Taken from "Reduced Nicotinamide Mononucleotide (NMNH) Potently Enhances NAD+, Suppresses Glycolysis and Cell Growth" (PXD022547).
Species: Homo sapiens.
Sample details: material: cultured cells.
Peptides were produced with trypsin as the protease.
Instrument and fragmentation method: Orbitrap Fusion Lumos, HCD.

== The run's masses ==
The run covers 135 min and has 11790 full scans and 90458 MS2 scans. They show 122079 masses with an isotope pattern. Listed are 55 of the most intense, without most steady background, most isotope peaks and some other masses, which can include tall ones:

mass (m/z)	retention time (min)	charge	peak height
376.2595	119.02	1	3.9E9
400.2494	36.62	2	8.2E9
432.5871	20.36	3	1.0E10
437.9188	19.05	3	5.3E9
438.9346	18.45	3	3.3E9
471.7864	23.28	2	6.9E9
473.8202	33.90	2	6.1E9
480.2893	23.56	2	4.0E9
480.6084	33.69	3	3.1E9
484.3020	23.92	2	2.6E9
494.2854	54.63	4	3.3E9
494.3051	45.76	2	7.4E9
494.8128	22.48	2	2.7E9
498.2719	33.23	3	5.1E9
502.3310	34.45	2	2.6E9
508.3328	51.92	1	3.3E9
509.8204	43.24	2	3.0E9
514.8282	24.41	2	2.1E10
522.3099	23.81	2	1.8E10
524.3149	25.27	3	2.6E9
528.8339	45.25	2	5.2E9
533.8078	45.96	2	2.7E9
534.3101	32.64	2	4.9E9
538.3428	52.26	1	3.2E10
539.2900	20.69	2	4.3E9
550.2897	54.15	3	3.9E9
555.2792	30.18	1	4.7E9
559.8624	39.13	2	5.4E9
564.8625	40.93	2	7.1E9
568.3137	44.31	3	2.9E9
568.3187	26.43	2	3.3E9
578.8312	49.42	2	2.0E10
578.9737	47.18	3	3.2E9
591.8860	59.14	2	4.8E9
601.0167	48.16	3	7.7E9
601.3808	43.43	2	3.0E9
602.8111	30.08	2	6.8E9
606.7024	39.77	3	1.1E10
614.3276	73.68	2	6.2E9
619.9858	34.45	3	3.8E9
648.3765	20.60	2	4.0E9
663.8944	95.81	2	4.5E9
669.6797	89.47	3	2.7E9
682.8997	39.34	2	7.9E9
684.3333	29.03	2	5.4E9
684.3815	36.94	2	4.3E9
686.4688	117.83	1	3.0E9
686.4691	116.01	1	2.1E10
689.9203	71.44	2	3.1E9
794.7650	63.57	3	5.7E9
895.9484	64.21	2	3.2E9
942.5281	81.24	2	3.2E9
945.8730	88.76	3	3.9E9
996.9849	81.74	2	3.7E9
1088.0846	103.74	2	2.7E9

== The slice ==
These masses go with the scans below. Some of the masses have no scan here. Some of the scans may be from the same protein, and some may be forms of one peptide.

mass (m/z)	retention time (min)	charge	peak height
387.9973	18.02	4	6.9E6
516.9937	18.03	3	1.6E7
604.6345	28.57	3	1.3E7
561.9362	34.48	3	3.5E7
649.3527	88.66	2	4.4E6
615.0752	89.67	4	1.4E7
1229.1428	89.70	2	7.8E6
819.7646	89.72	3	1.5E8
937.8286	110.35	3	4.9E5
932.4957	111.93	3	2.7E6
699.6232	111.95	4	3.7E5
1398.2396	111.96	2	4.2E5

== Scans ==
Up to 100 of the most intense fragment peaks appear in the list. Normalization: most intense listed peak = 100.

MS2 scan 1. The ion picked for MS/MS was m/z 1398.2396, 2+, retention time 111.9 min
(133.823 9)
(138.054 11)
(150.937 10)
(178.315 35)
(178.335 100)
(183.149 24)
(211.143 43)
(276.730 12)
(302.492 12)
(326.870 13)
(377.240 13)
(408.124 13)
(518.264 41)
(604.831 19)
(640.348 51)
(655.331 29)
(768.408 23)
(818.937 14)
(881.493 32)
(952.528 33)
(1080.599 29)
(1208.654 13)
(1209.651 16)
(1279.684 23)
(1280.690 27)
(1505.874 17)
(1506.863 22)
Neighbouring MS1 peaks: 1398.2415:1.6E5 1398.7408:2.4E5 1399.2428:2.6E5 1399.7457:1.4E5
Assignments: y5 (518.264), b1 (377.240), b3 (655.331), b4 (768.408), b5 (881.493), b6 (952.528), b7 (1080.599), b8 (1208.654), b9 (1279.684), b11 (1505.874), b8 13C (1209.651), b9 13C (1280.690)
Proposed peptide: [TMT6plex]-FYDLLAQQAILSLESEQVPLMSA
Reliability: 90%

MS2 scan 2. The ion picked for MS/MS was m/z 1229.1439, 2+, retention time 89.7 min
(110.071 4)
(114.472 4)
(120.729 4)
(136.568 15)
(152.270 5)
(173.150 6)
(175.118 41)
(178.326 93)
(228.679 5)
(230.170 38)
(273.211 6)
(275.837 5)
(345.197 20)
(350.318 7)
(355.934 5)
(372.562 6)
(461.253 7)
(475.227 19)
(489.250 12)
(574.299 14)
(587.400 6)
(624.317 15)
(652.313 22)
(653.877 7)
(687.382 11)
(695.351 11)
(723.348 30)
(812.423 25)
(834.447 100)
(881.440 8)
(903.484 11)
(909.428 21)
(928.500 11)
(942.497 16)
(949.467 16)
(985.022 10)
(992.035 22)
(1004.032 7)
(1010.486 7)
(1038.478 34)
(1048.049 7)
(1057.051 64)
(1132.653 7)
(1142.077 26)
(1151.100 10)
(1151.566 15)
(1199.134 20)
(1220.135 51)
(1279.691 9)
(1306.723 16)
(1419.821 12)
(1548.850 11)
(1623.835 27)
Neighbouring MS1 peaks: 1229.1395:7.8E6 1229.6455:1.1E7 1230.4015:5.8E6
Assignments: y1 (175.118), y4 (475.227), y5 (574.299), y6 (687.382), y7 (834.447), y8 (949.467), y9 (1306.723), y9++ (653.877), y10 (1419.821), y11 (1548.850), y13++ (903.484), y14++ (985.022), y16++ (1057.051), b1 (345.197), b3 (489.250), b4 (652.313), b5 (723.348), b6 (909.428), b7 (1038.478), b8 (1151.566), b10 (1623.835), b10++ (812.423), b12++ (942.497), b13++ (992.035), b16++ (1142.077), y16-H2O++ (1048.049), a3 (461.253), a4 (624.317), a5 (695.351), a6 (881.440), precursor-H2O++ (1220.135), cleaved tag (230.170)
Proposed peptide: [TMT6plex]-DGSYAWEIK[TMT6plex]DFLVGQDR
Reliability: 99%

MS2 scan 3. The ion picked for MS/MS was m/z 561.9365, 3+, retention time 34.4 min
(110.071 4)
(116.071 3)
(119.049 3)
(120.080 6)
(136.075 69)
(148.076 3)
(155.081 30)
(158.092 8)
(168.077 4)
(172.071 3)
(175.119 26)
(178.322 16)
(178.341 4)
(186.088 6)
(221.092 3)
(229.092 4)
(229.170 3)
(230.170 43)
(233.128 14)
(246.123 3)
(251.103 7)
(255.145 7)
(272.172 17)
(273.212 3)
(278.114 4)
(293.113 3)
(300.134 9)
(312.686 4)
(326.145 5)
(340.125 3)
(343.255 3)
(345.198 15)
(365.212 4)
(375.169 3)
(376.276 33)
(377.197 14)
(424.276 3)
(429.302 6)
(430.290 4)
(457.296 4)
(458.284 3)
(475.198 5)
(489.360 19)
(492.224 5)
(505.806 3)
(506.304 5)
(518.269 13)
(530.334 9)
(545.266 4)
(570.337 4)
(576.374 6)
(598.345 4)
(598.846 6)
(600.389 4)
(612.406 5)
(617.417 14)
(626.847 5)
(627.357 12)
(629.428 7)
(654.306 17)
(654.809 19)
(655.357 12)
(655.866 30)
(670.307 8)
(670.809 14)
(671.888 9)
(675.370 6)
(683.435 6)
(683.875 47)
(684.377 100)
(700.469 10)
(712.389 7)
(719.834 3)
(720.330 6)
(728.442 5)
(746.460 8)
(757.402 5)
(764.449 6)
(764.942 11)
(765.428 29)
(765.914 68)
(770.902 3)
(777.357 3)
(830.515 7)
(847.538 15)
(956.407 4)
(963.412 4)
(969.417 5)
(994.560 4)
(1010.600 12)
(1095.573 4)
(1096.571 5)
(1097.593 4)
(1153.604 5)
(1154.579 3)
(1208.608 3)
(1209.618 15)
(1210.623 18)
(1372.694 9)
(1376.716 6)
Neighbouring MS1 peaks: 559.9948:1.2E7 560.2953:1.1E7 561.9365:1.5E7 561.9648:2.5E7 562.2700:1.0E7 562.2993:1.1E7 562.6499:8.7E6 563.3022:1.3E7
Assignments: y1 (175.119), y3 (377.197), y4 (492.224), y11++ (670.307), b1 (345.198), b2 (458.284), b4++ (365.212), b9++ (654.306), b10++ (719.834), y1-NH3 (158.092), y4-NH3 (475.198), b4-NH3 (712.389), a2 (430.290), imm. Y (136.075), cleaved tag (230.170), b9++ 13C (654.809)
Proposed peptide: [TMT6plex]-DIRDYNDADMAR
Reliability: 99%

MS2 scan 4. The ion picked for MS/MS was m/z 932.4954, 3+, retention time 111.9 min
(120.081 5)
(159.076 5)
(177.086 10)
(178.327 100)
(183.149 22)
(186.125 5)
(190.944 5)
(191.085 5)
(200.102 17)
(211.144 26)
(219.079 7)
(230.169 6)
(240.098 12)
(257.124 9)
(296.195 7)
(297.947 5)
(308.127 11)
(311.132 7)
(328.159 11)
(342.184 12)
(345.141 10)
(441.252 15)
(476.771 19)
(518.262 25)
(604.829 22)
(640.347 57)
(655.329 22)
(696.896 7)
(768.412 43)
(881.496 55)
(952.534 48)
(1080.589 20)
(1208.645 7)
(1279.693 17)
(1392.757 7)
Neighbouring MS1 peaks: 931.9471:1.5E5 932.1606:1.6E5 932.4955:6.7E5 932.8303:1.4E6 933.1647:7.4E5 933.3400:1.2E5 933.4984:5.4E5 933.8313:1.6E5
The same neutral mass as scan 1, in a different charge state and at about the same time. The peaks in common include scan 1's b3, b4, b5, b6, b7, b8, b9 and y5.
Assignments: y2 (177.086), y3 (308.127), y5 (518.262), b3 (655.329), b4 (768.412), b5 (881.496), b6 (952.534), b7 (1080.589), b8 (1208.645), b9 (1279.693), b10 (1392.757), y2-H2O (159.076), internal PL-CO (183.149), internal MS-CO (191.085), internal AQ (200.102), internal PL (211.144), internal MS (219.079), internal QQ (257.124), internal AQQ (328.159), internal PLM (342.184), internal SEQ (345.141), internal VPLM (441.252), imm. F (120.081), cleaved tag (230.169)
Proposed peptide: [TMT6plex]-FYDLLAQQAILSLESEQVPLMSA
Reliability: 99%

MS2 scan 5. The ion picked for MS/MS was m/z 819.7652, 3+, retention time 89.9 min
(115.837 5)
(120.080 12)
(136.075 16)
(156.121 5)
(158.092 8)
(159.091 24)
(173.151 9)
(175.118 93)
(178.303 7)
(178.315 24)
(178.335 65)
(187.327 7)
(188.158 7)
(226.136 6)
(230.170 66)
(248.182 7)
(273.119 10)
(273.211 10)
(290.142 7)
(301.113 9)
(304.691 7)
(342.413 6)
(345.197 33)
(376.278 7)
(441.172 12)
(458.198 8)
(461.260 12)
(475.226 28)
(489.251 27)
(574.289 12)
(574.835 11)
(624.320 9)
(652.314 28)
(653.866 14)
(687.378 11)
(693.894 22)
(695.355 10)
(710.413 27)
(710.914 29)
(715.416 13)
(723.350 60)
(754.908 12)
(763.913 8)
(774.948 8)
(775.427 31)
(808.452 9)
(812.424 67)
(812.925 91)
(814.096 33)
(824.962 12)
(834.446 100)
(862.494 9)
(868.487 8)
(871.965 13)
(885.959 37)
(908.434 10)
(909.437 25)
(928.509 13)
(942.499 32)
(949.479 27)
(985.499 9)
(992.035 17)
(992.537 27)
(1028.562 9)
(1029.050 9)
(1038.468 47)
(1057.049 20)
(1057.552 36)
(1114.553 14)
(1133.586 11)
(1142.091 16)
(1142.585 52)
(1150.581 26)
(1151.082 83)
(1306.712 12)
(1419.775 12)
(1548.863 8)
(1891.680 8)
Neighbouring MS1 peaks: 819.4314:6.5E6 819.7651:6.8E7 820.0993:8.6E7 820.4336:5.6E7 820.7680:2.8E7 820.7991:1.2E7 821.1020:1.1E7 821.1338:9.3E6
Same neutral mass as scan 2, at another charge and at about the same time. Shared peaks include scan 2's y5, y6, y7, y8, y9, y9++, y11 and y16++.
Assignments: y1 (175.118), y2 (290.142), y4 (475.226), y5 (574.289), y6 (687.378), y7 (834.446), y8 (949.479), y9 (1306.712), y9++ (653.866), y10++ (710.413), y11 (1548.863), y11++ (774.948), y16++ (1057.049), b1 (345.197), b3 (489.251), b4 (652.314), b5 (723.350), b6 (909.437), b7 (1038.468), b9++ (754.908), b10++ (812.424), b11++ (885.959), b12++ (942.499), b13++ (992.035), b16++ (1142.091), y1-NH3 (158.092), y2-NH3 (273.119), y4-NH3 (458.198), b16-NH3++ (1133.586), a3 (461.260), a4 (624.320), a5 (695.355), precursor-NH3+++ (814.096), internal GQD (301.113), internal EIK[TMT6plex]D (715.416), imm. F (120.080), imm. Y (136.075), imm. W (159.091), cleaved tag (230.170), y10++ 13C (710.914), b10++ 13C (812.925), b13++ 13C (992.537), y16++ 13C (1057.552)
Proposed peptide: [TMT6plex]-DGSYAWEIK[TMT6plex]DFLVGQDR
Reliability: 99%

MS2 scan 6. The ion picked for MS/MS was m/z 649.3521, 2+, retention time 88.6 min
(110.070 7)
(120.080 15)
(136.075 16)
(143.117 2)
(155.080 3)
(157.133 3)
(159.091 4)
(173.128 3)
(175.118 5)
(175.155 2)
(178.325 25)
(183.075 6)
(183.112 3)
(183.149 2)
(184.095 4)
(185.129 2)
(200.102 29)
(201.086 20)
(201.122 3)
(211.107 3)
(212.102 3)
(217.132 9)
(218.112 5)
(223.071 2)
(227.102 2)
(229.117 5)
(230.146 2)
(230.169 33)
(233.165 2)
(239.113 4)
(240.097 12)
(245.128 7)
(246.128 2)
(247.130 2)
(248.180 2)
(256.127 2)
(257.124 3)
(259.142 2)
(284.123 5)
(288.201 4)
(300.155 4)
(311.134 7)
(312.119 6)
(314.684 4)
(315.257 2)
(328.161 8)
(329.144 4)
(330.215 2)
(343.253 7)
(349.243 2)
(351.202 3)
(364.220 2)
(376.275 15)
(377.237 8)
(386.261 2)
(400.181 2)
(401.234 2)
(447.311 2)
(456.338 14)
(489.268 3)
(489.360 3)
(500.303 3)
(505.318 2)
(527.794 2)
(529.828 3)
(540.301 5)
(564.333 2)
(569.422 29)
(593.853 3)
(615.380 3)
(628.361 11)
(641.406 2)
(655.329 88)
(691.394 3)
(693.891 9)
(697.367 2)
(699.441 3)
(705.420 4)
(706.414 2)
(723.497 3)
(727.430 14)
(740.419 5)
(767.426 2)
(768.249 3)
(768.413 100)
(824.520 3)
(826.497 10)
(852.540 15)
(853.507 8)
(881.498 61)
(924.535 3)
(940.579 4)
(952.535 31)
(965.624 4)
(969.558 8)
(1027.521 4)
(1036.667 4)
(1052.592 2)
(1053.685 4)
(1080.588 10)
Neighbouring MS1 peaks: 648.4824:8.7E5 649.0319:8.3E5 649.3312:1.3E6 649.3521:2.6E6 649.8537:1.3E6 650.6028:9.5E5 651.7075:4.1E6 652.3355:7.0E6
Compared with scan 4, this peptide measures about 1497.77 Da lighter. Recurring here: that scan's b3, b4, b5, b6 and b7.
Assignments: y2 (218.112), b1 (377.237), b2 (540.301), b3 (655.329), b4 (768.413), b5 (881.498), b6 (952.535), b7 (1080.588), y2-H2O (200.102), y2-NH3 (201.086), y3-H2O (328.161), y3-NH3 (329.144), y4-NH3 (400.181), a1 (349.243), a4 (740.419), a5 (853.507), a6 (924.535), a7 (1052.592), internal LA-CO (157.133), internal LA (185.129), internal DL-CO (201.122), internal DL (229.117), internal QQ (257.124), imm. F (120.080), imm. Y (136.075), cleaved tag (230.169)
Proposed peptide: [TMT6plex]-FYDLLAQQA
Reliability: 99%

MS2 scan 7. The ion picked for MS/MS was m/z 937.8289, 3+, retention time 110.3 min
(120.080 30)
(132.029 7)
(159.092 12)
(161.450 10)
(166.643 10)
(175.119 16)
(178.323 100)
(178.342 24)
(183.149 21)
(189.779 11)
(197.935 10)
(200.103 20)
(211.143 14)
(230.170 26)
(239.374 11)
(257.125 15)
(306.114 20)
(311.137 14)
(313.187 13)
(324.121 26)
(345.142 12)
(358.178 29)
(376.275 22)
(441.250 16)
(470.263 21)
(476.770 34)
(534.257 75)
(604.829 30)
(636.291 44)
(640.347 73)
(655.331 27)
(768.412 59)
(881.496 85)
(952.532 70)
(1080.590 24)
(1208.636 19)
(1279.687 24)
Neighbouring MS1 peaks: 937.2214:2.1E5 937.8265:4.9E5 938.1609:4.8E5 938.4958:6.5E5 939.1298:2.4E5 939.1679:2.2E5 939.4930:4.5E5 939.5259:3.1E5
Against scan 1, this peptide measures about 16.00 Da heavier. Recurring here: that scan's b3, b4, b5, b6, b7 and b9. Shifted by that mass: scan 1's y5 to 534.257.
Assignments: y3 (324.121), y5 (534.257), b3 (655.331), b4 (768.412), b5 (881.496), b6 (952.532), b7 (1080.590), b9 (1279.687), y3-H2O (306.114), y5-CH4SO (470.263), internal PL-CO (183.149), internal AQ (200.103), internal PL (211.143), internal QQ (257.125), internal LAQ (313.187), internal SEQ (345.142), internal PLM[Oxidation] (358.178), imm. F (120.080), cleaved tag (230.170)
Proposed peptide: [TMT6plex]-FYDLLAQQAILSLESEQVPLM[Oxidation]SA
Reliability: 90%

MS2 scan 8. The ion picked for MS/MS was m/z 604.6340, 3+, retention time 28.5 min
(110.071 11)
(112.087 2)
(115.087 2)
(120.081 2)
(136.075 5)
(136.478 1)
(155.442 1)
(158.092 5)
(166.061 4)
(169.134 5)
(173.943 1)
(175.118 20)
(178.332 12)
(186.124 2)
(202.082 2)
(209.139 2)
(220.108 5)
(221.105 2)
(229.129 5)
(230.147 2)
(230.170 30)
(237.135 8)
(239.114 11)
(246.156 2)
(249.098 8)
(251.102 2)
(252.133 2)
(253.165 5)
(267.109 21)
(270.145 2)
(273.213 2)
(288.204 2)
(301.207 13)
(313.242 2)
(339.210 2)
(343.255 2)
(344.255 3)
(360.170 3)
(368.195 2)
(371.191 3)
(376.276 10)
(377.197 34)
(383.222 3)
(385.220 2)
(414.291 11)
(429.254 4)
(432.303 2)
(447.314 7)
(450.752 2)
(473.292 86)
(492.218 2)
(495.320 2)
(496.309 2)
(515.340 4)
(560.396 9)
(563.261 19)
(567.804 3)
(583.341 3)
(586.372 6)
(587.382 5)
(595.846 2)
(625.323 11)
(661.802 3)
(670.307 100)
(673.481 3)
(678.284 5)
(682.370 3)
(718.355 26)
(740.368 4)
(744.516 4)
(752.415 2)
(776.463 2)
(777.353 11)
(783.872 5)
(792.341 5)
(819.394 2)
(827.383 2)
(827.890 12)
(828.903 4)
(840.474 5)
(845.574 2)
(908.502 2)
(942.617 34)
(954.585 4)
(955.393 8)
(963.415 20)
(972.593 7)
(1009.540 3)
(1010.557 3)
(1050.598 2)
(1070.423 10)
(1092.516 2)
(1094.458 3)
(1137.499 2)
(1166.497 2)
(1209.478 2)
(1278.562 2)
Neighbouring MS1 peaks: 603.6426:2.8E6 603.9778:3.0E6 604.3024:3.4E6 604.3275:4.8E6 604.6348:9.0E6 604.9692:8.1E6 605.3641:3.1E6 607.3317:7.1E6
Compared with scan 3, this peptide measures about 128.09 Da heavier. Shared peaks include scan 3's y1, y3, y4 and y11++. Shifted by that mass, divided by the ion's charge: scan 3's b1 to 473.292 (b2 here), b2 to 586.372 (b3 here), b4++ to 429.254 (b5++ here), b9++ to 718.355 (b10++ here), b10++ to 783.872 (b11++ here).
Assignments: y1 (175.118), y2 (246.156), y3 (377.197), y4 (492.218), y5 (563.261), y6 (678.284), y8 (955.393), y9 (1070.423), y11++ (670.307), b2 (473.292), b3 (586.372), b5++ (429.254), b7++ (567.804), b8++ (625.323), b10++ (718.355), b11++ (783.872), b12++ (819.394), y1-NH3 (158.092), y2-NH3 (229.129), y3-NH3 (360.170), y11-NH3++ (661.802), b5-NH3 (840.474), internal DIR (385.220), imm. R-NH3 (112.087), imm. Y (136.075), cleaved tag (230.170)
Proposed peptide: K[TMT6plex]DIRDYNDADMAR
Reliability: 70%
Other possibilities: [TMT6plex]-KDIRDYNDADMAR (25%)
These differ only in where the modification sits.

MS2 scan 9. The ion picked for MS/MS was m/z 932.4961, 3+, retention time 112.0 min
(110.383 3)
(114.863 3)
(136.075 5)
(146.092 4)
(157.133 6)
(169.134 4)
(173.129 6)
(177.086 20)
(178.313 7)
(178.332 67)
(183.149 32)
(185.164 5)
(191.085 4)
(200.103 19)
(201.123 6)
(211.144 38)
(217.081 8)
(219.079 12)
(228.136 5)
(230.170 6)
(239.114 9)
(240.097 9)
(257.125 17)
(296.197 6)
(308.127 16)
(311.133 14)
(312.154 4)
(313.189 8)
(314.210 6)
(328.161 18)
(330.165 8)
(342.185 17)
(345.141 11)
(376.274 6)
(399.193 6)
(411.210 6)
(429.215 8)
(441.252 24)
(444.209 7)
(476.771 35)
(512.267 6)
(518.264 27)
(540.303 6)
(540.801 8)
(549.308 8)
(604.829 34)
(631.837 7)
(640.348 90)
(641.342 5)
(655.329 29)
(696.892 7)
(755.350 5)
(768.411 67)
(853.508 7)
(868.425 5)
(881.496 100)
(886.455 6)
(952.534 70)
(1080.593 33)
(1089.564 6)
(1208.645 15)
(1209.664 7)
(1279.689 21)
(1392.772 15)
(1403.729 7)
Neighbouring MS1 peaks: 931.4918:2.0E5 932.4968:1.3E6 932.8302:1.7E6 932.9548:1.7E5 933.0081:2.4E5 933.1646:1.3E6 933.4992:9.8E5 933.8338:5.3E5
Same neutral mass as scan 1, at another charge and at about the same time. Recurring here: that scan's b3, b4, b5, b6, b7, b8, b9 and y5.
Assignments: y2 (177.086), y3 (308.127), y5 (518.264), b2 (540.303), b3 (655.329), b4 (768.411), b5 (881.496), b6 (952.534), b7 (1080.593), b8 (1208.645), b9 (1279.689), b10 (1392.772), a5 (853.508), internal ILS-H2O (296.197), internal SLE-H2O (312.154), internal LAQ (313.189), internal ILS (314.210), internal AQQ (328.161), internal SLE (330.165), internal PLM (342.185), internal SEQ (345.141), internal PLMS (429.215), internal VPLM (441.252), internal SEQV (444.209), imm. Y (136.075), cleaved tag (230.170)
Proposed peptide: [TMT6plex]-FYDLLAQQAILSLESEQVPLMSA
Reliability: 99%

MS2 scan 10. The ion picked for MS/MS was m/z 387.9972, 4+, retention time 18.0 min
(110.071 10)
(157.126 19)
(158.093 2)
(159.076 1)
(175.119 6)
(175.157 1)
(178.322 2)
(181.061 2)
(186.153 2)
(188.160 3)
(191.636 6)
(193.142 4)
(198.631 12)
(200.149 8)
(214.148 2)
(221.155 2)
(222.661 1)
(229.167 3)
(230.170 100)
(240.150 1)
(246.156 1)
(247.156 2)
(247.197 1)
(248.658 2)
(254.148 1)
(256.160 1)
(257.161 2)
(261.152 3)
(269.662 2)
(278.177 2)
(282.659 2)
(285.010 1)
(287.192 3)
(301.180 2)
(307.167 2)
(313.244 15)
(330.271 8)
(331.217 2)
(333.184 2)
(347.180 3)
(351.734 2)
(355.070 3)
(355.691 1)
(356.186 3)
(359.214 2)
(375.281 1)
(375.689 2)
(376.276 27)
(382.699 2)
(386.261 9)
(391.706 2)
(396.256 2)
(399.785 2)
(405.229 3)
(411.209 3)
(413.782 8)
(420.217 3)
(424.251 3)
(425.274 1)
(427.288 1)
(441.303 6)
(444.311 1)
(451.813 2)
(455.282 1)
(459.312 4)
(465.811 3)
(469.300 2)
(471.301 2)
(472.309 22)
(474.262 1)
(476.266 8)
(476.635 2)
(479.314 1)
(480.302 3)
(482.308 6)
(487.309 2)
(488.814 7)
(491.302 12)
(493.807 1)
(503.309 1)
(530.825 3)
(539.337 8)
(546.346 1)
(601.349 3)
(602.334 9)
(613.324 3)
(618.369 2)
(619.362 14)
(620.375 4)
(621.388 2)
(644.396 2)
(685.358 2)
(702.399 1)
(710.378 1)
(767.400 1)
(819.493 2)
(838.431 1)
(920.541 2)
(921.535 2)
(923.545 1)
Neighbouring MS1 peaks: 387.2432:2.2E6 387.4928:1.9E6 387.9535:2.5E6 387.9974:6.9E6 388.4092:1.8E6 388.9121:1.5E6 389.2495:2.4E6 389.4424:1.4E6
Assignments: y1 (376.276), y2 (491.302), y2++ (246.156), y3 (619.362), y4++ (488.814), y5++ (539.337), b2 (472.309), b4++ (465.811), y3-H2O (601.349), y3-NH3 (602.334), y3-H2O++ (301.180), y4-NH3++ (480.302), y5-NH3++ (530.825), b2-NH3 (455.282), b3-H2O++ (278.177), a2 (444.311), internal TK[TMT6plex]QD (702.399), cleaved tag (230.170)
Proposed peptide: NK[TMT6plex]TK[TMT6plex]QDK[TMT6plex]
Reliability: 99%

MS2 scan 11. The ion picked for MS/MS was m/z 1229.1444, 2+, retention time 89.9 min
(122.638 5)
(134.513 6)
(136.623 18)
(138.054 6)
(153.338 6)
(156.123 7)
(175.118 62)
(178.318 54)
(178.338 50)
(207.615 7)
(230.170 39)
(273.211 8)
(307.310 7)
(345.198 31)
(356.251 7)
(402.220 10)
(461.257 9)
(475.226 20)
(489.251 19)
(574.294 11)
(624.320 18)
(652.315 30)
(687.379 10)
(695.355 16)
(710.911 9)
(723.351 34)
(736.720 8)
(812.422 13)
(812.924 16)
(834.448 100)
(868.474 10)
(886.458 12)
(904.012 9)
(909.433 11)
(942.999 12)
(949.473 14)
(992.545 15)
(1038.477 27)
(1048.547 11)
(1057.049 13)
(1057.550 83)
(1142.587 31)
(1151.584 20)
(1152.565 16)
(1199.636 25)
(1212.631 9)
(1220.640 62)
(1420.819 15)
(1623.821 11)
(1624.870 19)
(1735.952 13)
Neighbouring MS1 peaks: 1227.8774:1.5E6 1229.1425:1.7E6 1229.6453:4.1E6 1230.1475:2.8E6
Same neutral mass as scan 5, in a different charge state and at about the same time. The peaks in common include that scan's b10++, y1, y4, y5, y6, y7, y8 and y16++.
Assignments: y1 (175.118), y4 (475.226), y5 (574.294), y6 (687.379), y7 (834.448), y8 (949.473), y16++ (1057.049), b1 (345.198), b2 (402.220), b3 (489.251), b4 (652.315), b5 (723.351), b6 (909.433), b7 (1038.477), b10++ (812.422), y16-NH3++ (1048.547), a3 (461.257), a4 (624.320), a5 (695.355), precursor-NH3++ (1220.640), cleaved tag (230.170), b10++ 13C (812.924)
Proposed peptide: [TMT6plex]-DGSYAWEIK[TMT6plex]DFLVGQDR
Reliability: 99%

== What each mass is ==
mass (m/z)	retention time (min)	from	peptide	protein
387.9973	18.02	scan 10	NK[TMT6plex]TK[TMT6plex]QDK[TMT6plex]	MESD
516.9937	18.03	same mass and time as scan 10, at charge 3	NK[TMT6plex]TK[TMT6plex]QDK[TMT6plex]	MESD
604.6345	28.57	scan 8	K[TMT6plex]DIRDYNDADMAR (site uncertain)	MESD
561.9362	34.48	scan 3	[TMT6plex]-DIRDYNDADMAR	MESD
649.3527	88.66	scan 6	[TMT6plex]-FYDLLAQQA	NUP37
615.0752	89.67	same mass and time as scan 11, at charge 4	[TMT6plex]-DGSYAWEIK[TMT6plex]DFLVGQDR	MESD
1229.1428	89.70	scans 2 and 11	[TMT6plex]-DGSYAWEIK[TMT6plex]DFLVGQDR	MESD
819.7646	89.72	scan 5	[TMT6plex]-DGSYAWEIK[TMT6plex]DFLVGQDR	MESD
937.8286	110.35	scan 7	[TMT6plex]-FYDLLAQQAILSLESEQVPLM[Oxidation]SA	NUP37
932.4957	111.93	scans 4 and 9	[TMT6plex]-FYDLLAQQAILSLESEQVPLMSA	NUP37
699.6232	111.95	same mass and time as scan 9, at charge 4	[TMT6plex]-FYDLLAQQAILSLESEQVPLMSA	NUP37
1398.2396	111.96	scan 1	[TMT6plex]-FYDLLAQQAILSLESEQVPLMSA	NUP37

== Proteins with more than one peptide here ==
- Scans 1, 4, 6, 7 and 9: 2 peptides of Nucleoporin Nup37 (NUP37, Q8NFH4). These scans cover residues 192-214 of its 326 residues.
- Scans 2, 3, 5, 8, 10 and 11: 4 peptides of LRP chaperone MESD (MESD, Q14696). These scans cover residues 53-65, 163-179 and 201-207 of its 234 residues.